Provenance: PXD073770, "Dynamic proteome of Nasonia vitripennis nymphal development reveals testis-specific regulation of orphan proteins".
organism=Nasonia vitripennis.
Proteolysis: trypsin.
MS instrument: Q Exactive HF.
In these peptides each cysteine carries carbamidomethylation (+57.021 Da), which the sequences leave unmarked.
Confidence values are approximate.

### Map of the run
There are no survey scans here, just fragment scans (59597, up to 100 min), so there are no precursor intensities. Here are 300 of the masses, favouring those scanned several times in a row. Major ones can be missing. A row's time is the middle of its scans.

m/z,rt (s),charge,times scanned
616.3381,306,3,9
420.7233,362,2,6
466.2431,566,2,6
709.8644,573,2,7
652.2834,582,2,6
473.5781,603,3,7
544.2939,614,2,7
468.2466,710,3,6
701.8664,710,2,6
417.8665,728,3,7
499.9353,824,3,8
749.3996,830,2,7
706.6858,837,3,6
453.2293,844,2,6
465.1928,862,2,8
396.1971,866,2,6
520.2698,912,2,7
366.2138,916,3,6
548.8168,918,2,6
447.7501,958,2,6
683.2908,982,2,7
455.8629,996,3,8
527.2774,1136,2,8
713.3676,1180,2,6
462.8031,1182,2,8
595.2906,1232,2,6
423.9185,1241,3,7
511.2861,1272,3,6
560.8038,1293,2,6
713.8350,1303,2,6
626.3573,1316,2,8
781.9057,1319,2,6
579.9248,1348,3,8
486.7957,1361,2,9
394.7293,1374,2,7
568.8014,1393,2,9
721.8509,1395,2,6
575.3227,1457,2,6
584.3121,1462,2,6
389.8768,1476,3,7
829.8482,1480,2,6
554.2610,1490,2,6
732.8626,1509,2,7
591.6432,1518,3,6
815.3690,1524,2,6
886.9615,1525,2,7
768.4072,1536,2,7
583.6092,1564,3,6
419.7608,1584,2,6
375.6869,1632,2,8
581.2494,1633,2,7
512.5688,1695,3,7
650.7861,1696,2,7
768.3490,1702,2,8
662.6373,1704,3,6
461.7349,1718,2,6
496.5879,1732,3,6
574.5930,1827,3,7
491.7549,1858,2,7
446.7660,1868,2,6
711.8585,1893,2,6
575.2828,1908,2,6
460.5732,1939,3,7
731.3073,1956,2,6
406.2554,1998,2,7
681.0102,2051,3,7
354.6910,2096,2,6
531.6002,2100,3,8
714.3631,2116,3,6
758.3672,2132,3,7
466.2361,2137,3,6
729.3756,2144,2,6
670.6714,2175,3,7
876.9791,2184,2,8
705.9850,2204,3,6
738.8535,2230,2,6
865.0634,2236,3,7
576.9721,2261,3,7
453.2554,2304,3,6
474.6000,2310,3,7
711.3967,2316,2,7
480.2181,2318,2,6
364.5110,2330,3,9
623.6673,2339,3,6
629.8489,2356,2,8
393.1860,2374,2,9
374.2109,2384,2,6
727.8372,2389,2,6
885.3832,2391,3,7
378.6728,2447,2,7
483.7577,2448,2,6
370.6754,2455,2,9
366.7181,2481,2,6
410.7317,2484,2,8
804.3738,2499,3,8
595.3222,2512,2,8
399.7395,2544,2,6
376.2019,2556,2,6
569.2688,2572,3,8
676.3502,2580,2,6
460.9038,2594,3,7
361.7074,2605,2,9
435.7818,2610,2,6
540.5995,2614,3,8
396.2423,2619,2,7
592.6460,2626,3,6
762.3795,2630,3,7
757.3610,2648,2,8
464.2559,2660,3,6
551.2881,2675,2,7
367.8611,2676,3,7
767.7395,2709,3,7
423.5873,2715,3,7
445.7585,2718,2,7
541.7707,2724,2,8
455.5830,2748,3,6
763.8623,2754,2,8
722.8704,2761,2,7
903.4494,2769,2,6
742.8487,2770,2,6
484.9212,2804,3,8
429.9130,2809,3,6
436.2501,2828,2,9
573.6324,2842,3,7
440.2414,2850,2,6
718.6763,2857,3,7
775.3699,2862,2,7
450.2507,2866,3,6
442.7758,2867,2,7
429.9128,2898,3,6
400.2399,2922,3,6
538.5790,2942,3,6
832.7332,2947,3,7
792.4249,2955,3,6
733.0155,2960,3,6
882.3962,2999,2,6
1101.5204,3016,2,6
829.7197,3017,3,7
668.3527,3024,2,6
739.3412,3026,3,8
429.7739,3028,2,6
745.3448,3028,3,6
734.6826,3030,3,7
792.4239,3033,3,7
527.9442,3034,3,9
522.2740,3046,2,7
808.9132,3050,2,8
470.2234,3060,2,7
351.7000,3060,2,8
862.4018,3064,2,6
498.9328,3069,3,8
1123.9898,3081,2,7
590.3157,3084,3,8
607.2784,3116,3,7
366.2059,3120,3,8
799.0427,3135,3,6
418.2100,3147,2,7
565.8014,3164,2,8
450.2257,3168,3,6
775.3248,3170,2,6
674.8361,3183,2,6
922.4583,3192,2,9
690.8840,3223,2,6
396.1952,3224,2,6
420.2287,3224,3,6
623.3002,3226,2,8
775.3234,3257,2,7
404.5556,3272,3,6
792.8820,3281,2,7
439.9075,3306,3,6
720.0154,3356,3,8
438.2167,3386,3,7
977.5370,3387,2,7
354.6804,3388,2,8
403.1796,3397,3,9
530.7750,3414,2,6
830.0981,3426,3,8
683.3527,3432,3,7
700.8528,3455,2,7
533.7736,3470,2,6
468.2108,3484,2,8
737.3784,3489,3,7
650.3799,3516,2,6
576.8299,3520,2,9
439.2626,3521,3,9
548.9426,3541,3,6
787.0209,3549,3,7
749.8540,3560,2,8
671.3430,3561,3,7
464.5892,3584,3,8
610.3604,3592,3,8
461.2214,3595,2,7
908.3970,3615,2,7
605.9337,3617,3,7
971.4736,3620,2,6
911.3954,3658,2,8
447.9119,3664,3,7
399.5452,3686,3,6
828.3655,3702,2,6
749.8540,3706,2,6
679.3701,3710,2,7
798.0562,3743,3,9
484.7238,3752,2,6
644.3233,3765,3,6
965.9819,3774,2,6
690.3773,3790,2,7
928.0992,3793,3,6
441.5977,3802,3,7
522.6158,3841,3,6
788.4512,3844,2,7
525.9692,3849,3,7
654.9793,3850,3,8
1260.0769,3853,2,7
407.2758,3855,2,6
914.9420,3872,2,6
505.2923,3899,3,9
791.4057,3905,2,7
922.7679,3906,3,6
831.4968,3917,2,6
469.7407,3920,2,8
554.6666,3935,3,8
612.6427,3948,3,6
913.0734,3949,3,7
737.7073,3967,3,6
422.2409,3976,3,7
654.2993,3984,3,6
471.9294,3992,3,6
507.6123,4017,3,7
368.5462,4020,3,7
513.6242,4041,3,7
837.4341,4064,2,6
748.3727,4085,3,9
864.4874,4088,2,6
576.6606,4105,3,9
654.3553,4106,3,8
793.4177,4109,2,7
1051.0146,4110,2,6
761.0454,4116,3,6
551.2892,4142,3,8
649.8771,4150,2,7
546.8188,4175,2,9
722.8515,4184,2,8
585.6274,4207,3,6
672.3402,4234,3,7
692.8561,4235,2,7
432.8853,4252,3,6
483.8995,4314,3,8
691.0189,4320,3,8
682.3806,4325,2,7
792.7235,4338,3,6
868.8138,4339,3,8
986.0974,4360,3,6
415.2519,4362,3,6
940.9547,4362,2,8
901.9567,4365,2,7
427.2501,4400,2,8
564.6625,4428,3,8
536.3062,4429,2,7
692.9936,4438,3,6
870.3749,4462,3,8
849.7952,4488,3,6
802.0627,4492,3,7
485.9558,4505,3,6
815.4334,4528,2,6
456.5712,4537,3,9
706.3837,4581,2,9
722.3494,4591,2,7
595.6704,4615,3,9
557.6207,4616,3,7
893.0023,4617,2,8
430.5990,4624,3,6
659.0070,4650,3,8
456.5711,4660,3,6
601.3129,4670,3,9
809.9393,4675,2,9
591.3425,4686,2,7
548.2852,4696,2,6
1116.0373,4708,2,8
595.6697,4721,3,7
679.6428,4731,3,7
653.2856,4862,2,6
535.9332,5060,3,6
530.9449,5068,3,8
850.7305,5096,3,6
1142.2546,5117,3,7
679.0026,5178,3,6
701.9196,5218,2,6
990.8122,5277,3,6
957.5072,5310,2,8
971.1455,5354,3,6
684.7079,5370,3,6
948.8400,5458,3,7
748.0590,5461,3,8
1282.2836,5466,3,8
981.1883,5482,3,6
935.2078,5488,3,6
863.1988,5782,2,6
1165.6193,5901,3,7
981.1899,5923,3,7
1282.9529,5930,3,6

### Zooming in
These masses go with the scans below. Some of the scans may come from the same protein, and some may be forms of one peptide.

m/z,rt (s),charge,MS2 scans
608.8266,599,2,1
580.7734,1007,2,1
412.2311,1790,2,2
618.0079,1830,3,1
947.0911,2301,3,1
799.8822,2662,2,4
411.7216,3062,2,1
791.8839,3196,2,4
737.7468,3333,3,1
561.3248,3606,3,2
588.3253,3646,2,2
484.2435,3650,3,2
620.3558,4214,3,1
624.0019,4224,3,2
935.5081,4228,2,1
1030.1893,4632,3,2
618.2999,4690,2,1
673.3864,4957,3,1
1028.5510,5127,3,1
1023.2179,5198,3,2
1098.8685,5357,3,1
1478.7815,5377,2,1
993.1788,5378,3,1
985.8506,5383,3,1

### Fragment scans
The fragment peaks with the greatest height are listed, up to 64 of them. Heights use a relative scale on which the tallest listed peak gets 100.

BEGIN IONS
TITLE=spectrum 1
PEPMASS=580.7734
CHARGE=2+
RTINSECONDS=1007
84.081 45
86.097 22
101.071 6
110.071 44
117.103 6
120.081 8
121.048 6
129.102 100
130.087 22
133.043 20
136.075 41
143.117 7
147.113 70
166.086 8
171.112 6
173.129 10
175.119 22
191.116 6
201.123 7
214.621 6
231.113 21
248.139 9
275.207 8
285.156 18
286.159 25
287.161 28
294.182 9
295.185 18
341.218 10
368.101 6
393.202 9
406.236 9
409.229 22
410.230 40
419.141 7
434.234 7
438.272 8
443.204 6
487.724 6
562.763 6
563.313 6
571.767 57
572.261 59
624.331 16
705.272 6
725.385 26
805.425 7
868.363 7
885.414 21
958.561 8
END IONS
Ions assigned:
  84.081 immonium K-NH3
  101.071 a1
  120.081 immonium F
  129.102 y1-H2O
  130.087 y1-NH3
  133.043 immonium C(cam)
  136.075 immonium Y
  147.113 y1
  248.139 a2
  275.207 y2
  419.141 b3-NH3
  438.272 y3
  443.204 y7 2+
  571.767 precursor-H2O 2+
  572.261 precursor-NH3 2+
  624.331 y5
  705.272 b6-H2O
  725.385 y6
  885.414 y7
Candidates:
- QFCTGEYKK: 0.95

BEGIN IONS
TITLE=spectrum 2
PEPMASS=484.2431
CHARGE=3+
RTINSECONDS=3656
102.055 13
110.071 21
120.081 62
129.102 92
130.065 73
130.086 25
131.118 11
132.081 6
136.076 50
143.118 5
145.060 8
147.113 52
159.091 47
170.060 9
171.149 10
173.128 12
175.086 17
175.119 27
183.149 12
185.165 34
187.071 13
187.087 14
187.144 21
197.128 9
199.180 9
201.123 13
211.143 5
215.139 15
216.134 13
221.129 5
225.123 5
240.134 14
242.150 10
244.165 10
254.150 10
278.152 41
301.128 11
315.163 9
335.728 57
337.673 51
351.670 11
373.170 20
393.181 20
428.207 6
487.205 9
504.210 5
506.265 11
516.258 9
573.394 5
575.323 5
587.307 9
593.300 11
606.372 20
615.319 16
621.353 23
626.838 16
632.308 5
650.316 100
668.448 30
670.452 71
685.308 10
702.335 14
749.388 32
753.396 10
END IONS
Ions assigned:
  129.102 y1-H2O
  130.086 y1-NH3
  147.113 y1
  159.091 immonium W
  216.134 b2
  278.152 y2
  351.670 b5 2+
  373.170 internal GSID
  393.181 y3
  487.205 internal NWW
  506.265 y4
  516.258 b4
  593.300 y5
  632.308 y6-H2O
  650.316 y6
  685.308 b5-NH3
  702.335 b5
  749.388 y7
Candidates:
- SKNWWVGSIDMK: 0.99

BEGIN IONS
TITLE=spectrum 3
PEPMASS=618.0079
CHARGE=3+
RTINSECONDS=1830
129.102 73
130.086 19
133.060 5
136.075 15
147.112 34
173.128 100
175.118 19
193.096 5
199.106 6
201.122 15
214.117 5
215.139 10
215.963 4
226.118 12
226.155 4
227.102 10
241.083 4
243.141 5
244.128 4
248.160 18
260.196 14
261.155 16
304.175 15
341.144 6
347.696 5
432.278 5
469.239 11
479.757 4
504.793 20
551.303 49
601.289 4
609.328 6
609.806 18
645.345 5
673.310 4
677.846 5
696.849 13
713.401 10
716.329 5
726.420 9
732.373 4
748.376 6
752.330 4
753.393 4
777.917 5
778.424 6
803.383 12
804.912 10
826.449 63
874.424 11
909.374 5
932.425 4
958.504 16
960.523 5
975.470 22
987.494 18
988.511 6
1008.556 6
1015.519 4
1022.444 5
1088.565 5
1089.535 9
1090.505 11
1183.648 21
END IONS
Ions assigned:
  129.102 y1-H2O
  130.086 y1-NH3
  147.112 y1
  173.128 a2
  201.122 b2
  260.196 y2
  341.144 internal PEN
  469.239 internal PENK
  479.757 y8 2+
  551.303 y14 3+
  713.401 y12 2+
  748.376 y6
  777.917 y13 2+
  778.424 y13 2+ iso1
  826.449 y14 2+
  958.504 y8
  1183.648 y10
Candidates:
- SLPENKPKPLTEEELK: 0.99

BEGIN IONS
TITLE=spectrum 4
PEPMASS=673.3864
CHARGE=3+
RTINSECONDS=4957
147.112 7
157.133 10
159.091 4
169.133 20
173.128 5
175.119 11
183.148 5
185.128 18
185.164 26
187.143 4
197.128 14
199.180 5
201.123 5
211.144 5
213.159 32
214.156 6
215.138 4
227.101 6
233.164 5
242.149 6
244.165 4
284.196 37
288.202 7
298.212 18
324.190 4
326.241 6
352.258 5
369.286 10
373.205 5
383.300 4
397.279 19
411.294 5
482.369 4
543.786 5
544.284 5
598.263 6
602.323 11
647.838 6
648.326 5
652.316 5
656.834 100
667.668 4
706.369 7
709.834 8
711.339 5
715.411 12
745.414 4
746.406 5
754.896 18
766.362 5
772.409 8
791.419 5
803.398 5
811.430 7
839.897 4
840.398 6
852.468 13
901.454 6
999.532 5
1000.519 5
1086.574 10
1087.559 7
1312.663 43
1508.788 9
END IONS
Ions assigned:
  157.133 internal LA-CO
  169.133 internal PV-CO
  175.119 y1
  183.148 internal LP-CO
  185.128 internal LA
  185.164 a2
  197.128 internal PV
  211.144 internal LP
  213.159 b2
  227.101 internal PE
  284.196 b3
  288.202 y2
  298.212 internal LAL
  369.286 a4
  397.279 b4
  411.294 internal LALL
  543.786 y9 2+
  544.284 y9 2+ iso1
  598.263 internal PESFH
  602.323 y5
  648.326 y11-NH3 2+
  656.834 y11 2+
  706.369 y12 2+
  715.411 y6
  754.896 y13 2+
  811.430 y14 2+
  852.468 y7
  999.532 y8
  1086.574 y9
  1312.663 y11
  1508.788 y13
Candidates:
- VLALLPVPESFHLANELR: 0.99

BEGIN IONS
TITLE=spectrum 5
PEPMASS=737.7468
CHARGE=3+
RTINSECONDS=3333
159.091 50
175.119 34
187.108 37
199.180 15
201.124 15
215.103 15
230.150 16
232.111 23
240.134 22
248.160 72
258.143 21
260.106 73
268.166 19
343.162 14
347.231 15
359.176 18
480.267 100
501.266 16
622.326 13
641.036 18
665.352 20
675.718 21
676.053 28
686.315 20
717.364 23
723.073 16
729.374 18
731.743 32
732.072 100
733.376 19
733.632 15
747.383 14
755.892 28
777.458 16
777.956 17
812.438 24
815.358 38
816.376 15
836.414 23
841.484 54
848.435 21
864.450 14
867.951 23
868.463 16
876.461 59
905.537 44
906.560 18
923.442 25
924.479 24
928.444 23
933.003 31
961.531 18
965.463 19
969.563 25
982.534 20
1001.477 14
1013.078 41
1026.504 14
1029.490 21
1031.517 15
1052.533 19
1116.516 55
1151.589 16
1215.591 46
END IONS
Ions assigned:
  159.091 immonium W
  230.150 y2-H2O
  240.134 internal GSL-H2O
  248.160 y2
  258.143 internal GSL
  347.231 y3
  675.718 y18 3+
  676.053 y18 3+ iso1
  731.743 precursor-H2O 3+
  732.072 precursor-NH3 3+
  747.383 b13-NH3 2+
  755.892 b13 2+
  777.458 y14 2+
  777.956 y14 2+ iso1
  812.438 b14 2+
  841.484 y15 2+
  867.951 b15-NH3 2+
  876.461 b15 2+
  905.537 y16 2+
  924.479 b16-NH3 2+
  933.003 b16 2+
  969.563 y17 2+
  982.534 b17 2+
  1013.078 y18 2+
Candidates:
- WSQKQERPVNGSLLQLVTK: 0.99

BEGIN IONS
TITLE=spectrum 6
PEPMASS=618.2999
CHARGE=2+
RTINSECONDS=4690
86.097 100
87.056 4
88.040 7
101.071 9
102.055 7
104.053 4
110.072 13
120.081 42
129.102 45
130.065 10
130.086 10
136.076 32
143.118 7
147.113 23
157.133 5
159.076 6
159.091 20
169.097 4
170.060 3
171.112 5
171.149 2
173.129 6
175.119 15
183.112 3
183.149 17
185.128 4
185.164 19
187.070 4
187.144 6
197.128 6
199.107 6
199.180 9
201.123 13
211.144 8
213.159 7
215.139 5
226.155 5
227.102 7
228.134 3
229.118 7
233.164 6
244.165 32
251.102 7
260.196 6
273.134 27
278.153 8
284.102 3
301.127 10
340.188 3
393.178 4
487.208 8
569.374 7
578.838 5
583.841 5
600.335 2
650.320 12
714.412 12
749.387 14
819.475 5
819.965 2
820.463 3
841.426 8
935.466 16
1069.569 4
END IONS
Compared with scan 2, the neutral mass is about 215.12 Da lighter. Recurring here: that scan's y1, y2, y3, y6 and y7. Moved by the same mass: scan 2's b4 to 301.127 (b2 here), b5 to 487.208 (b3 here).
Ions assigned:
  86.097 immonium L/I
  87.056 a1
  88.040 immonium D
  104.053 immonium M
  129.102 y1-H2O
  130.086 y1-NH3
  147.113 y1
  159.091 immonium W
  273.134 a2
  278.153 y2
  284.102 b2-NH3
  301.127 b2
  393.178 y3
  487.208 b3
  650.320 y6
  749.387 y7
  935.466 y8
Candidates:
- NWWVGSIDMK: 0.99

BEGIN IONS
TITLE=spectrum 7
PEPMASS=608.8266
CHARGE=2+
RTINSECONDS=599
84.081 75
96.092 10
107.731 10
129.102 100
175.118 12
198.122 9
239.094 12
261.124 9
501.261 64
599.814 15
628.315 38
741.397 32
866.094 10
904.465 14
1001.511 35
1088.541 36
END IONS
Ions assigned:
  84.081 immonium K-NH3
  175.118 y1
  198.122 b2-H2O
  261.124 internal PY
  501.261 y8 2+
  599.814 precursor-H2O 2+
  628.315 y5
  741.397 y6
  904.465 y7
  1001.511 y8
  1088.541 y9
Candidates:
- KSPYIQSTHR: 0.99

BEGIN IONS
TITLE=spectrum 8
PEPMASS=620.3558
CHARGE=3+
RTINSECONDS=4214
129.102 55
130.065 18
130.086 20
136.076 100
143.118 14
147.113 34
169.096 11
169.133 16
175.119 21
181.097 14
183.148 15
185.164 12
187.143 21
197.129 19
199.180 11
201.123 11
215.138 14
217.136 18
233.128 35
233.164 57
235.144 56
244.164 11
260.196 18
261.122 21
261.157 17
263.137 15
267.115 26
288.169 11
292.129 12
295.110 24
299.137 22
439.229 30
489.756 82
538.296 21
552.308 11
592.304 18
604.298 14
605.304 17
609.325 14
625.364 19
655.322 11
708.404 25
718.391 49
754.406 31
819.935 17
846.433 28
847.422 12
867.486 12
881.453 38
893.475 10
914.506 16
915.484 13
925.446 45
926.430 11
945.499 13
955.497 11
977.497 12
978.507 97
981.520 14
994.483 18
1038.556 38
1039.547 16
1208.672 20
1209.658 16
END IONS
Ions assigned:
  129.102 y1-H2O
  130.086 y1-NH3
  147.113 y1
  169.133 a2
  197.129 b2
  260.196 y2
  439.229 b5
  538.296 b6
  625.364 y5
  708.404 b8
  754.406 y6
  867.486 y7
  1038.556 y9
  1208.672 y11
Candidates:
- VPAGNVIGIGNLEEHVLK: 0.90
Apparently also in the isolation window: FLPYLQCGIK (2+, m/z 619.83): b2 261.157, y5 605.304, y6 718.391, y7 881.453, y8 978.507

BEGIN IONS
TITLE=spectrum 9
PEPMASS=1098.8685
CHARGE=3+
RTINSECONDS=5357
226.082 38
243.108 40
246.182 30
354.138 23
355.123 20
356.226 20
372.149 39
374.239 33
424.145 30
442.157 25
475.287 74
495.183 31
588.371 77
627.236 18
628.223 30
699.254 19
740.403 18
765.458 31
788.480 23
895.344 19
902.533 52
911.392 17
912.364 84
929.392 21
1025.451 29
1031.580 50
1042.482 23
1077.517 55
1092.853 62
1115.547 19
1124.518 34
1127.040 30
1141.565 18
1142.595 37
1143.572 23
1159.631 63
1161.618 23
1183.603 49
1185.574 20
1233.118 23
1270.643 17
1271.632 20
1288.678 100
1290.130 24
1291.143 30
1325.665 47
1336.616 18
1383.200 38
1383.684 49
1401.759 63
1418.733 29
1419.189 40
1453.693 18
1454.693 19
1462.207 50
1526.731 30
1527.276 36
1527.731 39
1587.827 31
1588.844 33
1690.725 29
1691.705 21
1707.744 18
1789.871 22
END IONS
Ions assigned:
  226.082 b2-NH3
  243.108 b2
  246.182 y2
  354.138 b3-H2O
  355.123 b3-NH3
  356.226 y3-H2O
  372.149 b3
  374.239 y3
  442.157 b4-NH3
  475.287 y4
  588.371 y5
  627.236 b6-H2O
  628.223 b6-NH3
  699.254 b7-NH3
  788.480 y7
  902.533 y8
  911.392 b9-H2O
  912.364 b9-NH3
  929.392 b9
  1025.451 b10-NH3
  1031.580 y9
  1042.482 b10
  1077.517 y18 2+
  1092.853 precursor-H2O 3+
  1124.518 b11-NH3
  1127.040 y19 2+
  1141.565 b11
  1142.595 y10-NH3
  1159.631 y10
  1183.603 y20 2+
  1233.118 y21 2+
  1270.643 y11-H2O
  1271.632 y11-NH3
  1288.678 y11
  1290.130 y22 2+
  1325.665 y23 2+
  1383.200 y24 2+
  1401.759 y12
  1453.693 y26-NH3 2+
  1462.207 y26 2+
  1526.731 y27 2+
  1587.827 y13
  1690.725 b16-NH3
  1707.744 b16
  1789.871 y15
Candidates:
- QNESADANVLVNVESDWLEQENSILTQVK + a sodium ion in place of a proton (+21.982 Da) (site open): 0.90

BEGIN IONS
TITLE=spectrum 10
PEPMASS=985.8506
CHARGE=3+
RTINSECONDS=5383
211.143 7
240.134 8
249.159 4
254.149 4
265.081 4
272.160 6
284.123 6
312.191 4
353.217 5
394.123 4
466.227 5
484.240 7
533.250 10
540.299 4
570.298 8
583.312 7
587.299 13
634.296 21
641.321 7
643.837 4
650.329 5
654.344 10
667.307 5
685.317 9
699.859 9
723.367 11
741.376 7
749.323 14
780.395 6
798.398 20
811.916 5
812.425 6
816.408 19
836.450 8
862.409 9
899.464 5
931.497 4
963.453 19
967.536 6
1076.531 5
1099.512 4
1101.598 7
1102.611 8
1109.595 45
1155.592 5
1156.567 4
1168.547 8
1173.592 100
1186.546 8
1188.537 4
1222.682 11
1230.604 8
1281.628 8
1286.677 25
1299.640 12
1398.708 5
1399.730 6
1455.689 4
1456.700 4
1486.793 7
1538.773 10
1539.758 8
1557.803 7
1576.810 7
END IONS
Ions assigned:
  211.143 internal LP
  254.149 b3-H2O
  272.160 b3
  284.123 internal PAD
  312.191 internal PIT
  484.240 b5-H2O
  533.250 y4
  540.299 internal PITLD
  570.298 y5-CH4SO
  583.312 internal PADSLV
  587.299 y10 2+
  634.296 y5
  643.837 y11 2+
  685.317 b8-H2O
  749.323 y6
  798.398 b9-H2O
  816.408 b9
  862.409 y7
  963.453 y8
  1076.531 y9
  1109.595 y10-CH4SO
  1155.592 y10-H2O
  1156.567 y10-NH3
  1168.547 b13-H2O
  1173.592 y10
  1186.546 b13
  1222.682 y11-CH4SO
  1281.628 b14-H2O
  1286.677 y11
  1299.640 b14
  1398.708 b15
  1486.793 y13
  1538.773 b17-H2O
Candidates:
- SLATEGSGLPADSLVASILPITLDTPM[+15.9949]NR: 0.99

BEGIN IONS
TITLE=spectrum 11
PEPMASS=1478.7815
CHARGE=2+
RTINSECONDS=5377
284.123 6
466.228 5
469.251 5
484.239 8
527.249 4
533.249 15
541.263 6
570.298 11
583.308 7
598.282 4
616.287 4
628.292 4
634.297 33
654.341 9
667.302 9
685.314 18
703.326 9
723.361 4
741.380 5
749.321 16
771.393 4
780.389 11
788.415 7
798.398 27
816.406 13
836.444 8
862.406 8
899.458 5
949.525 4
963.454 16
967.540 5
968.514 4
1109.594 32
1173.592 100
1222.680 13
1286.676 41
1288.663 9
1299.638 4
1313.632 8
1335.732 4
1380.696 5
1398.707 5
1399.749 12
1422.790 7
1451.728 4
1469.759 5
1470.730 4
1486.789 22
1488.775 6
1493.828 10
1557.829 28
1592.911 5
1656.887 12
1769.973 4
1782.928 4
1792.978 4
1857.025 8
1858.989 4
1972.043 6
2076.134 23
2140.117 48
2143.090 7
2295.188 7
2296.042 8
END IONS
Ions assigned:
  284.123 internal PAD
  469.251 y4-CH4SO
  484.239 b5-H2O
  533.249 y4
  541.263 b6-H2O
  570.298 y5-CH4SO
  583.308 internal PADSLV
  616.287 y5-H2O
  628.292 b7-H2O
  634.297 y5
  685.314 b8-H2O
  703.326 b8
  749.321 y6
  788.415 a9
  798.398 b9-H2O
  816.406 b9
  862.406 y7
  899.458 y8-CH4SO
  963.454 y8
  1109.594 y10-CH4SO
  1173.592 y10
  1222.680 y11-CH4SO
  1286.676 y11
  1299.638 b14
  1380.696 b15-H2O
  1398.707 b15
  1399.749 y12
  1422.790 y13-CH4SO
  1451.728 b16-H2O
  1469.759 b16
  1486.789 y13
  1493.828 y14-CH4SO
  1557.829 y14
  1656.887 y15
  1769.973 y16
  1782.928 b19
  1857.025 y17
  1972.043 y18
  2076.134 b22-H2O
  2140.117 y20
Candidates:
- SLATEGSGLPADSLVASILPITLDTPM[+15.9949]NR isolated at M+1: 0.98

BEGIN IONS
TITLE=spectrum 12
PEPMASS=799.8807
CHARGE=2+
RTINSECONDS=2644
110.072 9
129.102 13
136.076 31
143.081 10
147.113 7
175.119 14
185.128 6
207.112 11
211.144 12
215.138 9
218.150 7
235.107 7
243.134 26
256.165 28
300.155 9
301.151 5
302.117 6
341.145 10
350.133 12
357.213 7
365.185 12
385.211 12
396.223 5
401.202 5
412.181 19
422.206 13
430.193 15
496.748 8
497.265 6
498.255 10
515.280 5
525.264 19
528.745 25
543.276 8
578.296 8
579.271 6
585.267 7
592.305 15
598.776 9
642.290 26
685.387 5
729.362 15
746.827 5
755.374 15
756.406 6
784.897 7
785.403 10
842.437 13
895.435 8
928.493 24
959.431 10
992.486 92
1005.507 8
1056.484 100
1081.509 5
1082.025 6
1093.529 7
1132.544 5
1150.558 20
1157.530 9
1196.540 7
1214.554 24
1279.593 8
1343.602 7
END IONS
Ions assigned:
  129.102 y1-H2O
  136.076 immonium Y
  143.081 b2
  147.113 y1
  185.128 internal AL
  215.138 internal LE-CO
  218.150 y2
  243.134 internal LE
  256.165 b3
  300.155 internal LEG
  302.117 internal PGM[+15.9949]
  357.213 a4
  365.185 y3
  385.211 b4
  401.202 internal LEGT
  422.206 y4
  496.748 y10-CH4SO 2+
  515.280 a6
  525.264 b6-H2O
  528.745 y10 2+
  543.276 b6
  578.296 y6-CH4SO
  579.271 y11 2+
  585.267 y5
  598.776 y12-H2O 2+
  642.290 y6
  755.374 y7
  895.435 y9-CH4SO
  959.431 y9
  992.486 y10-CH4SO
  1056.484 y10
  1093.529 y11-CH4SO
  1150.558 y12-CH4SO
  1157.530 y11
  1196.540 y12-H2O
  1214.554 y12
  1279.593 y13-CH4SO
  1343.602 y13
Candidates:
- AALEGTPGM[+15.9949]IGYGM[+15.9949]AK: 0.99
Apparently also in the isolation window: YADYSLDHQANLYLHSSKDR (3+, m/z 799.38): y1 175.119, b2 235.107, b3 350.133, y5 592.305, y6 729.362, y8 1005.507

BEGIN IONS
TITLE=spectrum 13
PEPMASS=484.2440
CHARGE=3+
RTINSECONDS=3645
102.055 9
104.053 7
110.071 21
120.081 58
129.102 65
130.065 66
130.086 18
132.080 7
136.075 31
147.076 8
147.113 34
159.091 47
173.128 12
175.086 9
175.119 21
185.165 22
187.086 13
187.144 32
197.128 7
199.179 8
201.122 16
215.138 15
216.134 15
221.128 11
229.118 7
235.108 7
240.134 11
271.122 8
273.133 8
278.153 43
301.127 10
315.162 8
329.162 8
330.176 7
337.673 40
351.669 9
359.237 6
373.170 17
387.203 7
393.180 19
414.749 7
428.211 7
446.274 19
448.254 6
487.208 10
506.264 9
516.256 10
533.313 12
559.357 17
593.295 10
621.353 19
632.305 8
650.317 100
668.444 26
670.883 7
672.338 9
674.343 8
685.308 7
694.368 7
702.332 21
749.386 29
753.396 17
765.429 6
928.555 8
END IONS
The same precursor as scan 2 and at about the same time. Shared peaks include scan 2's b5 2+, y1, y2, y3, y4, y5, y6 and y7.
Ions assigned:
  104.053 immonium M
  129.102 y1-H2O
  130.086 y1-NH3
  147.113 y1
  159.091 immonium W
  216.134 b2
  278.153 y2
  330.176 b3
  351.669 b5 2+
  373.170 internal GSID
  393.180 y3
  487.208 internal NWW
  506.264 y4
  516.256 b4
  593.295 y5
  632.305 y6-H2O
  650.317 y6
  674.343 a5
  685.308 b5-NH3
  702.332 b5
  749.386 y7
Candidates:
- SKNWWVGSIDMK: 0.99

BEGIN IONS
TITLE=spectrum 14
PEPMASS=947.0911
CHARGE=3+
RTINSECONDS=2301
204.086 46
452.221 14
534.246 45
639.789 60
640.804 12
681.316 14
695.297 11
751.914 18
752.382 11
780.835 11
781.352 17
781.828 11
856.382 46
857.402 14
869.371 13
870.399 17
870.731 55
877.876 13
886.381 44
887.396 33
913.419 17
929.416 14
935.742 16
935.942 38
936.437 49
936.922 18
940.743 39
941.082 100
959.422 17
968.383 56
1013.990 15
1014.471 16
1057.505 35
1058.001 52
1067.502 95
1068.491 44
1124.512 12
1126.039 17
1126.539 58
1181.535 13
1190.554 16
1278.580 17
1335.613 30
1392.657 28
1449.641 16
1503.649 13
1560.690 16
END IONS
Ions assigned: no ion series assigned
Candidates: unidentified
Several fragments fit a peptide of similar m/z: NDNDEHSRPGGPLGGGPGGPGGPGSYGYGR (3+, m/z 946.76): y9 913.419, b8 968.383, y12 1124.512, y13 1181.535, y14 1278.580, y15 1335.613, y17 1449.641, b15 1503.649

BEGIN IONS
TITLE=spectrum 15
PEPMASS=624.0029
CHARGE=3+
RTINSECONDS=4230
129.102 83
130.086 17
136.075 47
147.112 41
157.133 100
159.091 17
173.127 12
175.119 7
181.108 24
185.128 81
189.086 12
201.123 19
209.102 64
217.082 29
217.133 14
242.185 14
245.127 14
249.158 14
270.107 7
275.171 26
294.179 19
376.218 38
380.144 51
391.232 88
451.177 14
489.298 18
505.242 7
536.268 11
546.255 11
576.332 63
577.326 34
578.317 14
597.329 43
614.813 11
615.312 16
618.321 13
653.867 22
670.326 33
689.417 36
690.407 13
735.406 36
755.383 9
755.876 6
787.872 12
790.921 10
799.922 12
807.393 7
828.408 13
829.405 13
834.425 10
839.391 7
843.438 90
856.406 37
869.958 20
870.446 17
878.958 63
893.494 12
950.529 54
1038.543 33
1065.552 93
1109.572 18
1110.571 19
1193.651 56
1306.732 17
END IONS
Ions assigned:
  129.102 y1-H2O
  130.086 y1-NH3
  136.075 immonium Y
  147.112 y1
  157.133 a2
  185.128 b2
  189.086 internal SE-CO
  201.123 y2-NH3
  217.082 internal SE
  242.185 internal LK
  275.171 y3
  376.218 y4
  380.144 internal SEY
  489.298 y5
  546.255 b5-H2O
  576.332 y6
  597.329 y12 2+
  618.321 precursor-NH3 3+
  653.867 y13 2+
  689.417 y7
  735.406 y14 2+
  790.921 y15-H2O 2+
  799.922 y15 2+
  834.425 y16-H2O 2+
  843.438 y16 2+
  869.958 y17-H2O 2+
  870.446 y17-NH3 2+
  878.958 y17 2+
  950.529 y10
  1065.552 y11
  1193.651 y12
  1306.732 y13
Candidates:
- IASEYLKDGGFLSLTGAK: 0.99
Apparently also in the isolation window: HASNFLWPFK (2+, m/z 623.82): b2 209.102, y2 294.179, y3 391.232, b6 670.326, b7 856.406, y8 1038.543, y9 1109.572

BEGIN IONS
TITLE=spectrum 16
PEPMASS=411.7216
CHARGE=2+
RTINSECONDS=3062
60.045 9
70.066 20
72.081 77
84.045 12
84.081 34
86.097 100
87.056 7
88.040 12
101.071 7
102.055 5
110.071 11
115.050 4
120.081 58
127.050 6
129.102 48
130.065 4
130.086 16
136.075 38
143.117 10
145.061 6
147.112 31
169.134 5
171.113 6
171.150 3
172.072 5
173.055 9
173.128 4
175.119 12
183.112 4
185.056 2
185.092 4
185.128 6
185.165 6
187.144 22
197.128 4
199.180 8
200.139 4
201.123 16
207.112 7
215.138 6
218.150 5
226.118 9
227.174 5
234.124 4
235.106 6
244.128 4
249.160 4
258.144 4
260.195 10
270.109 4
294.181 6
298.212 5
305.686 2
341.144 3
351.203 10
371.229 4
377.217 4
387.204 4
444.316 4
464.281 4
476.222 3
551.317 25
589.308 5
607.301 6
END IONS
Ions assigned:
  60.045 immonium S
  72.081 immonium V
  84.081 immonium K-NH3
  86.097 immonium L/I
  88.040 a1
  120.081 immonium F
  129.102 y1-H2O
  130.086 y1-NH3
  143.117 internal LG-CO
  145.061 a2
  147.112 y1
  171.113 internal LG
  173.055 b2
  173.128 internal SL-CO
  183.112 internal SL-H2O
  201.123 internal SL
  244.128 a3
  258.144 internal SLG
  294.181 y2
  341.144 b4-H2O
  351.203 y3
  464.281 y4
  551.317 y5
Candidates:
- DGVSLGFK: 0.99

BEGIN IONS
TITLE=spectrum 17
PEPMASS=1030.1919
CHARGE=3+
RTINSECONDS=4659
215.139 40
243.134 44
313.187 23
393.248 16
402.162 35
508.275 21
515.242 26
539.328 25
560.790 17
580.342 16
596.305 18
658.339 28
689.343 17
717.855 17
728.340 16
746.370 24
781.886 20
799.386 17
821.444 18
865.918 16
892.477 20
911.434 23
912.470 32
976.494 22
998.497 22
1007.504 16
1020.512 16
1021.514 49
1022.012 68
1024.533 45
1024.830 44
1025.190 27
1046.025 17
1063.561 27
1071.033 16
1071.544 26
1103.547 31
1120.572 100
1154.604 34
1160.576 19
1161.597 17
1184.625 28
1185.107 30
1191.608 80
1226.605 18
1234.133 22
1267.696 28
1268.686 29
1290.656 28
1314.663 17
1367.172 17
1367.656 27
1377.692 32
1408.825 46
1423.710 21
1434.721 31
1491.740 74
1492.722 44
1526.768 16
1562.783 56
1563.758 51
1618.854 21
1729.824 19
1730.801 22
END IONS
Ions assigned:
  215.139 a2
  243.134 b2
  393.248 y3
  508.275 y4
  560.790 y11 2+
  596.305 y12 2+
  689.343 y13 2+
  717.855 y14 2+
  746.370 y15 2+
  781.886 y16 2+
  821.444 y7
  892.477 y8
  911.434 y18 2+
  976.494 b19-NH3 2+
  998.497 b9
  1046.025 y21 2+
  1063.561 y10
  1103.547 y22 2+
  1120.572 y11
  1154.604 b11
  1191.608 y12
  1267.696 b12
  1367.172 y27 2+
  1377.692 y13
  1423.710 y28 2+
  1434.721 y14
  1491.740 y15
  1526.768 b14
  1562.783 y16
Candidates:
- EILGDNKLDGVICVAGGWAGGNAANKDFVK: 0.99

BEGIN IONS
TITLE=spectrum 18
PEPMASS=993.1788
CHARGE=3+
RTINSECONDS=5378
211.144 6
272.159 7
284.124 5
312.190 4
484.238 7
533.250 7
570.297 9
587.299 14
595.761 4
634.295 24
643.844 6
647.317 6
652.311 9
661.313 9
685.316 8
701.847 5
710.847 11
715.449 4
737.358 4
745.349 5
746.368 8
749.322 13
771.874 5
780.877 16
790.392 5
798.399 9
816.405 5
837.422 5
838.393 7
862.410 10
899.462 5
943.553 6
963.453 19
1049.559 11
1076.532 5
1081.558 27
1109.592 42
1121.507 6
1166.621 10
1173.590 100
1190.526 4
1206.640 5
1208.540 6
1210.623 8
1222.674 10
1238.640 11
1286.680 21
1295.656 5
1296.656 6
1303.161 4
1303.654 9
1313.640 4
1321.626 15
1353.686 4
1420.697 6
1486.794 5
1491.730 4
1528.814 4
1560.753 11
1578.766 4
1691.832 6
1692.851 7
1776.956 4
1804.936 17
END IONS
Relative to scan 10, this peptide measures about 21.98 Da heavier. Shared peaks include scan 10's y7, y8, y9, y10, y10 2+, y11, y11 2+ and y13. Shifted by that mass: scan 10's b13 to 1208.540, b14 to 1321.626, b15 to 1420.697.
Ions assigned:
  211.144 internal LP
  272.159 b3
  312.190 internal PIT
  484.238 b5-H2O
  533.250 y4
  570.297 y5-CH4SO
  587.299 y10 2+
  634.295 y5
  643.844 y11 2+
  685.316 b8-H2O
  749.322 y6
  798.399 b9-H2O
  816.405 b9
  862.410 y7
  899.462 y8-CH4SO
  963.453 y8
  1049.559 y20-CH4SO 2+
  1076.532 y9
  1081.558 y20 2+
  1109.592 y10-CH4SO
  1121.507 b12
  1166.621 y22 2+
  1173.590 y10
  1190.526 b13-H2O
  1206.640 y24-CH4SO 2+
  1208.540 b13
  1222.674 y11-CH4SO
  1238.640 y24 2+
  1286.680 y11
  1303.161 y25 2+
  1303.654 y25 2+ iso1
  1321.626 b14
  1353.686 y26 2+
  1420.697 b15
  1486.794 y13
  1491.730 b16
  1560.753 b17-H2O
  1578.766 b17
  1691.832 b18
  1804.936 b19
Candidates:
- SLATEGSGLPADSLVASILPITLDTPM[+15.9949]NR, carrying a sodium ion in place of a proton (+21.982 Da) at an undetermined site: 0.90

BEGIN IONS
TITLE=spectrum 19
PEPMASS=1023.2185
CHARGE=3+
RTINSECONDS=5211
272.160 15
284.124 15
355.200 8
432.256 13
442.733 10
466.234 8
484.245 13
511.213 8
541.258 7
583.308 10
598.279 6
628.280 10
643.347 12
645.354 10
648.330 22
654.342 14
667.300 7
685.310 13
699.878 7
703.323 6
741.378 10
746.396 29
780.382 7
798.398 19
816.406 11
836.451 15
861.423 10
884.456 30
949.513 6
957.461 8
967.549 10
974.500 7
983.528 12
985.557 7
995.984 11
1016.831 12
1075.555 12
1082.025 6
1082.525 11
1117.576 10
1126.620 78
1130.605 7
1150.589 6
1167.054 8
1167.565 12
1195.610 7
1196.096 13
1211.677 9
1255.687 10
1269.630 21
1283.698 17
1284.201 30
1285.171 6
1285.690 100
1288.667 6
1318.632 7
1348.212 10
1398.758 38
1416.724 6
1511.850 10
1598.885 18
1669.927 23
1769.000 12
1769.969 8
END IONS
Against scan 10, this peptide measures about 112.10 Da heavier. The peaks in common include that scan's b3 and b9. Moved by the same mass: that scan's y4 to 645.354 (y5 here), y5 to 746.396 (y6 here), y6 to 861.423 (y7 here), y7 to 974.500 (y8 here), y8 to 1075.555 (y9 here).
Ions assigned:
  272.160 b3
  284.124 internal PAD
  355.200 b4-H2O
  484.245 b5-H2O
  541.258 b6-H2O
  583.308 internal PADSLV
  643.347 y11 2+
  645.354 y5
  685.310 b8-H2O
  703.323 b8
  746.396 y6
  798.398 b9-H2O
  816.406 b9
  861.423 y7
  974.500 y8
  1075.555 y9
  1126.620 y21 2+
  1211.677 y23 2+
  1283.698 y25 2+
  1284.201 y25 2+ iso1
  1285.690 y11
  1348.212 y26 2+
  1398.758 y12
  1511.850 y13
  1598.885 y14
  1669.927 y15
  1769.000 y16
Candidates:
- SLATEGSGLPADSLVASILPITLDTPMNRK: 0.99

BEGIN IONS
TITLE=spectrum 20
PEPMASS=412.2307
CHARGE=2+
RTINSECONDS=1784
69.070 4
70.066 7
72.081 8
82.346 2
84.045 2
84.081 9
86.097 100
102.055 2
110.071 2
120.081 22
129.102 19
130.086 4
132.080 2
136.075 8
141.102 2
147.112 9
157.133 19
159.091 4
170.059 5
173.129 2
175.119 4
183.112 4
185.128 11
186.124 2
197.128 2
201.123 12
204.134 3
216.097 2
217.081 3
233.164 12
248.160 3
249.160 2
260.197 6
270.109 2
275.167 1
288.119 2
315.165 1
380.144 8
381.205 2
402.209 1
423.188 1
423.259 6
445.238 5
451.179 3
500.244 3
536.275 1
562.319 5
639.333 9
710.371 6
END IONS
Against scan 15, the neutral mass is about 1046.54 Da lighter. Recurring here: that scan's b2 and y1. Moved by the same mass: scan 15's y13 to 260.197 (y2 here).
Ions assigned:
  84.045 immonium E-H2O
  84.081 immonium K-NH3
  86.097 immonium L/I
  102.055 immonium E
  129.102 y1-H2O
  130.086 y1-NH3
  136.075 immonium Y
  147.112 y1
  157.133 a2
  185.128 b2
  217.081 internal SE
  260.197 y2
  270.109 internal ASE-H2O
  288.119 internal ASE
  380.144 internal SEY
  423.259 y3
  451.179 internal ASEY
  639.333 y5
  710.371 y6
Candidates:
- IASEYLK: 0.95

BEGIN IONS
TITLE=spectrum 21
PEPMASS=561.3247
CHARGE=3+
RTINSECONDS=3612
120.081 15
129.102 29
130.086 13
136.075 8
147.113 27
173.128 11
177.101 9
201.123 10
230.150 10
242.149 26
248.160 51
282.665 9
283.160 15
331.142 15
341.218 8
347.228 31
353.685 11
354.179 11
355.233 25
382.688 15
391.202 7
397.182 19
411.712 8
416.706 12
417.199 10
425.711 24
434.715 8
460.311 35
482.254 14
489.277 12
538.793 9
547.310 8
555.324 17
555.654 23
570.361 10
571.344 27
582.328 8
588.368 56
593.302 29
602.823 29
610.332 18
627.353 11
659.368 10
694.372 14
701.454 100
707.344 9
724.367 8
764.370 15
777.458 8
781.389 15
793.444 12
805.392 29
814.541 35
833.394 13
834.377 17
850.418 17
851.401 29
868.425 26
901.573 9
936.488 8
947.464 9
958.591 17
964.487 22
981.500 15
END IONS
Relative to scan 5, this peptide measures about 529.27 Da lighter. Recurring here: scan 5's y2, y3 and y14 2+.
Ions assigned:
  129.102 y1-H2O
  130.086 y1-NH3
  147.113 y1
  173.128 internal SL-CO
  201.123 internal SL
  230.150 y2-H2O
  242.149 internal LQ
  248.160 y2
  341.218 internal QLV
  347.228 y3
  353.685 b6-H2O 2+
  354.179 b6-NH3 2+
  355.233 internal LLQ
  382.688 b7-NH3 2+
  391.202 b7 2+
  397.182 b3-NH3
  425.711 b8-H2O 2+
  434.715 b8 2+
  460.311 y4
  482.254 b9-H2O 2+
  538.793 b10-H2O 2+
  555.324 precursor-H2O 3+
  555.654 precursor-NH3 3+
  570.361 y5-H2O
  571.344 y5-NH3
  588.368 y5
  593.302 b5-NH3
  602.823 b11-H2O 2+
  610.332 b5
  659.368 b12-H2O 2+
  701.454 y6
  707.344 b6-NH3
  724.367 b6
  764.370 b7-NH3
  777.458 y14 2+
  781.389 b7
  814.541 y7
  850.418 b8-H2O
  851.401 b8-NH3
  868.425 b8
  901.573 y8
  958.591 y9
  964.487 b9-NH3
  981.500 b9
Candidates:
- QERPVNGSLLQLVTK: 0.99
Apparently also in the isolation window: CGLVFAESIK (2+, m/z 562.29): b3 331.142, y5 547.310, y6 694.372, y7 793.444

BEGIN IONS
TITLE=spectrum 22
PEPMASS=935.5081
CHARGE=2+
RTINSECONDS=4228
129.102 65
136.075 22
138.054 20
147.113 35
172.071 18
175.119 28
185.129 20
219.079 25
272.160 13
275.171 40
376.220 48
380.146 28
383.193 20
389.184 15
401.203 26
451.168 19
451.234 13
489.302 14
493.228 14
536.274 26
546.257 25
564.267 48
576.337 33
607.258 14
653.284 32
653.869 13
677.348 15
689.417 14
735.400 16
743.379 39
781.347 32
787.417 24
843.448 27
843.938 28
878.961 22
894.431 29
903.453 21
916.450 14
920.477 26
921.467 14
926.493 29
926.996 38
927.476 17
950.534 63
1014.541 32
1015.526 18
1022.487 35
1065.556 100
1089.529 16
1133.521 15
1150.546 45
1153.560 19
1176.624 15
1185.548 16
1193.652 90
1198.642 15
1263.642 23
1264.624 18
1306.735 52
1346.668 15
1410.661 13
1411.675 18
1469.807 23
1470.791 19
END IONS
Same neutral mass as scan 15, at another charge and at about the same time. Shared peaks include scan 15's y10, y11, y12, y13, y13 2+, y14 2+, y16 2+ and y17 2+.
Ions assigned:
  129.102 y1-H2O
  136.075 immonium Y
  147.113 y1
  185.129 b2
  272.160 b3
  275.171 y3
  376.220 y4
  380.146 internal SEY
  383.193 b4-H2O
  401.203 b4
  489.302 y5
  493.228 internal SEYL
  536.274 a5
  546.257 b5-H2O
  564.267 b5
  576.337 y6
  653.869 y13 2+
  677.348 b6
  689.417 y7
  735.400 y14 2+
  843.448 y16 2+
  878.961 y17 2+
  903.453 b8-NH3
  920.477 b8
  926.493 precursor-H2O 2+
  926.996 precursor-NH3 2+
  950.534 y10
  1065.556 y11
  1176.624 y12-NH3
  1193.652 y12
  1306.735 y13
  1469.807 y14
Candidates:
- IASEYLKDGGFLSLTGAK: 0.90

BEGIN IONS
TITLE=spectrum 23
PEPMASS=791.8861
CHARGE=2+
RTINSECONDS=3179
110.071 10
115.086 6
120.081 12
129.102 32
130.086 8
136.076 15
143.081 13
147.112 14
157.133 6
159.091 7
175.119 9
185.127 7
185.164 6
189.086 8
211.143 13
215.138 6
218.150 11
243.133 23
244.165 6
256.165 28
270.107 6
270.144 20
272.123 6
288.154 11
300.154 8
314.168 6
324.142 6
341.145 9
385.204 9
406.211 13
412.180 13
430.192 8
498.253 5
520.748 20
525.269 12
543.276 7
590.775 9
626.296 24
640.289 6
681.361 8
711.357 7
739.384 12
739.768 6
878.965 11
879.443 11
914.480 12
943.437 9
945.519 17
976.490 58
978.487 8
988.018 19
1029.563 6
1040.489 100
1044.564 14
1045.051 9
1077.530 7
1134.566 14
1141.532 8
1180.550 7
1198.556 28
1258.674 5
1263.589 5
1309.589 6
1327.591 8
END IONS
Against scan 12, the neutral mass is about 15.99 Da lighter. The peaks in common include that scan's b2, b3, b4, b6, y1 and y2. Shifted by that mass: scan 12's y4 to 406.211, y6 to 626.296, y7 to 739.384, y9 to 943.437, y10 to 1040.489.
Ions assigned:
  115.086 a2
  129.102 y1-H2O
  130.086 y1-NH3
  136.076 immonium Y
  143.081 b2
  147.112 y1
  157.133 internal AL-CO
  185.127 internal AL
  215.138 internal LE-CO
  218.150 y2
  243.133 internal LE
  256.165 b3
  300.154 internal LEG
  314.168 internal ALE
  385.204 b4
  406.211 y4
  520.748 y10 2+
  525.269 b6-H2O
  543.276 b6
  590.775 y12-H2O 2+
  626.296 y6
  739.384 y7
  879.443 y9-CH4SO
  943.437 y9
  976.490 y10-CH4SO
  1040.489 y10
  1134.566 y12-CH4SO
  1141.532 y11
  1180.550 y12-H2O
  1198.556 y12
  1309.589 y13-H2O
  1327.591 y13
Candidates:
- AALEGTPGM[+15.9949]IGYGMAK: 0.99

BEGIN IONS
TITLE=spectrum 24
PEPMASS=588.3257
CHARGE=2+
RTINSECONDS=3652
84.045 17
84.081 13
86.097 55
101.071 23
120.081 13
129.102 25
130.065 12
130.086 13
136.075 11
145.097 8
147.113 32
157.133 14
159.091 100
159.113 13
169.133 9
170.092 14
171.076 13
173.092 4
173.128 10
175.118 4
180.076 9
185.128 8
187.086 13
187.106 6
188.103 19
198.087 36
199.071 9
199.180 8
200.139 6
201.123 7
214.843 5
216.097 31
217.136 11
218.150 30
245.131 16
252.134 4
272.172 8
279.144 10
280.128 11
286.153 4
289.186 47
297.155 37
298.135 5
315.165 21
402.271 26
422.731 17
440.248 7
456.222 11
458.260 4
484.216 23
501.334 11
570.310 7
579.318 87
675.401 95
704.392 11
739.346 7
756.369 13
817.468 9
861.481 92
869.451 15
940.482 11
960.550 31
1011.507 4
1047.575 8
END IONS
Ions assigned:
  84.045 immonium Q-NH3
  84.081 immonium K-NH3
  86.097 immonium L/I
  101.071 a1
  129.102 y1-H2O
  130.086 y1-NH3
  147.113 y1
  157.133 internal IA-CO
  159.091 immonium W
  159.113 internal SV-CO
  185.128 internal IA
  187.106 internal SV
  188.103 a2
  198.087 b2-H2O
  199.071 b2-NH3
  200.139 y2-H2O
  201.123 y2-NH3
  216.097 b2
  218.150 y2
  286.153 internal VW
  289.186 y3
  297.155 b3-H2O
  298.135 b3-NH3
  315.165 b3
  402.271 y4
  422.731 y8-NH3 2+
  484.216 b4-NH3
  501.334 y5
  579.318 precursor-H2O 2+
  675.401 y7
  756.369 b7-H2O
  861.481 y8
  869.451 b8-H2O
  940.482 b9-H2O
  960.550 y9
  1047.575 y10
Candidates:
- QSVWSSVIAAK: 0.99

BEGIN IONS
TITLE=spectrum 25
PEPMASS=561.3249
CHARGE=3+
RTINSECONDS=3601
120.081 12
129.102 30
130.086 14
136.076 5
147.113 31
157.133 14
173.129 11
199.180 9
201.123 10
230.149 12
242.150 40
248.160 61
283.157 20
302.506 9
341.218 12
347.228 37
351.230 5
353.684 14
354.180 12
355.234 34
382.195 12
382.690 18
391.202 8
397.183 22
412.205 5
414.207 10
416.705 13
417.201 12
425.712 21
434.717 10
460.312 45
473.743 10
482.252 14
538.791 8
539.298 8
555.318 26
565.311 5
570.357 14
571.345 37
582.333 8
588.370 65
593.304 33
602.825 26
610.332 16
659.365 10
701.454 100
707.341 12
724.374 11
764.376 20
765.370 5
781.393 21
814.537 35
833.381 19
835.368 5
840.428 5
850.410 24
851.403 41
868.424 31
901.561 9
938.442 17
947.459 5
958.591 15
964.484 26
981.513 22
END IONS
Same precursor as scan 21 and at about the same time. Recurring here: scan 21's y2, y3, y4, y5, y6, y7, y8 and y9.
Ions assigned:
  129.102 y1-H2O
  130.086 y1-NH3
  147.113 y1
  173.129 internal SL-CO
  201.123 internal SL
  230.149 y2-H2O
  242.150 internal LQ
  248.160 y2
  341.218 internal QLV
  347.228 y3
  351.230 y6 2+
  353.684 b6-H2O 2+
  354.180 b6-NH3 2+
  355.234 internal LLQ
  382.195 b7-H2O 2+
  382.690 b7-NH3 2+
  391.202 b7 2+
  397.183 b3-NH3
  414.207 b3
  425.712 b8-H2O 2+
  434.717 b8 2+
  460.312 y4
  482.252 b9-H2O 2+
  538.791 b10-H2O 2+
  555.318 precursor-H2O 3+
  570.357 y5-H2O
  571.345 y5-NH3
  582.333 a5
  588.370 y5
  593.304 b5-NH3
  602.825 b11-H2O 2+
  610.332 b5
  659.365 b12-H2O 2+
  701.454 y6
  707.341 b6-NH3
  724.374 b6
  781.393 b7
  814.537 y7
  840.428 a8
  850.410 b8-H2O
  851.403 b8-NH3
  868.424 b8
  901.561 y8
  958.591 y9
  964.484 b9-NH3
  981.513 b9
Candidates:
- QERPVNGSLLQLVTK: 0.99

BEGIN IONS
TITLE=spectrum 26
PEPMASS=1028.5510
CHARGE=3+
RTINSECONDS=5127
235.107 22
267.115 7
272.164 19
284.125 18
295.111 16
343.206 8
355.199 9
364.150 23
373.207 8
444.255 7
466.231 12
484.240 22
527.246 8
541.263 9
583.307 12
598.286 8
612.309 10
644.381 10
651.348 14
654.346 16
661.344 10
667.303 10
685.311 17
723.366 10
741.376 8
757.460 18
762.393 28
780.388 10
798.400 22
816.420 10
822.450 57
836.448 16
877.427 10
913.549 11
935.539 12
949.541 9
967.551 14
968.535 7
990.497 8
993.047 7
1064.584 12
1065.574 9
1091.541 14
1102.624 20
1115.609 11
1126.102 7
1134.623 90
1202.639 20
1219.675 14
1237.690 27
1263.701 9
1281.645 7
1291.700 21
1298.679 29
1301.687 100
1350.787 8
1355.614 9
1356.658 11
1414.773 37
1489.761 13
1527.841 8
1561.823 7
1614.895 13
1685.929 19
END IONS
Relative to scan 19, the neutral mass is about 16.00 Da heavier. Shared peaks include scan 19's b3 and b9. Moved by the same mass: that scan's y5 to 661.344, y6 to 762.393, y7 to 877.427, y8 to 990.497, y9 to 1091.541.
Ions assigned:
  272.164 b3
  284.125 internal PAD
  355.199 b4-H2O
  373.207 b4
  484.240 b5-H2O
  541.263 b6-H2O
  583.307 internal PADSLV
  651.348 y11 2+
  661.344 y5
  685.311 b8-H2O
  762.393 y6
  798.400 b9-H2O
  816.420 b9
  877.427 y7
  949.541 y17 2+
  990.497 y8
  993.047 y18 2+
  1091.541 y9
  1102.624 y21-CH4SO 2+
  1126.102 y21-NH3 2+
  1134.623 y21 2+
  1219.675 y23 2+
  1237.690 y11-CH4SO
  1281.645 b14-H2O
  1291.700 y25 2+
  1301.687 y11
  1414.773 y12
  1527.841 y13
  1614.895 y14
  1685.929 y15
Candidates:
- SLATEGSGLPADSLVASILPITLDTPM[+15.9949]NRK: 0.99

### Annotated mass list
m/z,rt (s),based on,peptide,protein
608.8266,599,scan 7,KSPYIQSTHR,Tubulin gamma chain (A0A7M7H4W8)
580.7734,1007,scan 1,QFCTGEYKK,Peptidyl-prolyl cis-trans isomerase (A0A7M7J2R2)
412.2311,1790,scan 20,IASEYLK,Dihydropteridine reductase (A0A7M7G7Z3)
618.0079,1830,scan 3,SLPENKPKPLTEEELK,Ribosome assembly protein 1 (A0A7M7TCD5)
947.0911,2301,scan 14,no label,-
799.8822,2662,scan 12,AALEGTPGM[+15.9949]IGYGM[+15.9949]AK,Dihydropteridine reductase (A0A7M7G7Z3)
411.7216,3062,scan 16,DGVSLGFK,Peptidyl-prolyl cis-trans isomerase (A0A7M7J2R2)
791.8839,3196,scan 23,AALEGTPGM[+15.9949]IGYGMAK,Dihydropteridine reductase (A0A7M7G7Z3)
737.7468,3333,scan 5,WSQKQERPVNGSLLQLVTK,Dihydropteridine reductase (A0A7M7G7Z3)
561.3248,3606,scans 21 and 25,QERPVNGSLLQLVTK,Dihydropteridine reductase (A0A7M7G7Z3)
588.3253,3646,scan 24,QSVWSSVIAAK,Dihydropteridine reductase (A0A7M7G7Z3)
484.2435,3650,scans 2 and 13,SKNWWVGSIDMK,Dihydropteridine reductase (A0A7M7G7Z3)
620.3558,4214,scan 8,VPAGNVIGIGNLEEHVLK,Ribosome assembly protein 1 (A0A7M7TCD5)
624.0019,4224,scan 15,IASEYLKDGGFLSLTGAK,Dihydropteridine reductase (A0A7M7G7Z3)
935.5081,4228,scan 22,IASEYLKDGGFLSLTGAK,Dihydropteridine reductase (A0A7M7G7Z3)
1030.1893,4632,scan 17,EILGDNKLDGVICVAGGWAGGNAANKDFVK,Dihydropteridine reductase (A0A7M7G7Z3)
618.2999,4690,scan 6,NWWVGSIDMK,Dihydropteridine reductase (A0A7M7G7Z3)
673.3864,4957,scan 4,VLALLPVPESFHLANELR,Ribosome assembly protein 1 (A0A7M7TCD5)
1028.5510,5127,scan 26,SLATEGSGLPADSLVASILPITLDTPM[+15.9949]NRK,Dihydropteridine reductase (A0A7M7G7Z3)
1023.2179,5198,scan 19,SLATEGSGLPADSLVASILPITLDTPMNRK,Dihydropteridine reductase (A0A7M7G7Z3)
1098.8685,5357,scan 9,QNESADANVLVNVESDWLEQENSILTQVK with a sodium ion in place of a proton (+21.982 Da); the site is not settled,Dihydropteridine reductase (A0A7M7G7Z3)
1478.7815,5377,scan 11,SLATEGSGLPADSLVASILPITLDTPM[+15.9949]NR isolated at M+1,Dihydropteridine reductase (A0A7M7G7Z3)
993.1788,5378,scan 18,"SLATEGSGLPADSLVASILPITLDTPM[+15.9949]NR plus a sodium ion in place of a proton (+21.982 Da), site not determined",Dihydropteridine reductase (A0A7M7G7Z3)
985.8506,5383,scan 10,SLATEGSGLPADSLVASILPITLDTPM[+15.9949]NR,Dihydropteridine reductase (A0A7M7G7Z3)

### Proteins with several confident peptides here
- Scans 1 and 16: 2 peptides of Peptidyl-prolyl cis-trans isomerase (100119486, A0A7M7J2R2). These scans cover residues 51-67 of its 183 residues.
- Scans 2, 5, 6, 9, 10, 11, 12, 13, 15, 17, 18, 19, 20, 21, 22, 23, 24, 25 and 26: 12 peptides of Dihydropteridine reductase (100114241, A0A7M7G7Z3). These scans cover residues 27-97, 105-149, 158-187 and 210-228 of its 237 residues.
- Scans 3, 4 and 8: 3 peptides of Ribosome assembly protein 1 (A0A7M7TCD5). These scans cover residues 424-439, 567-584 and 959-976 of its 1055 residues.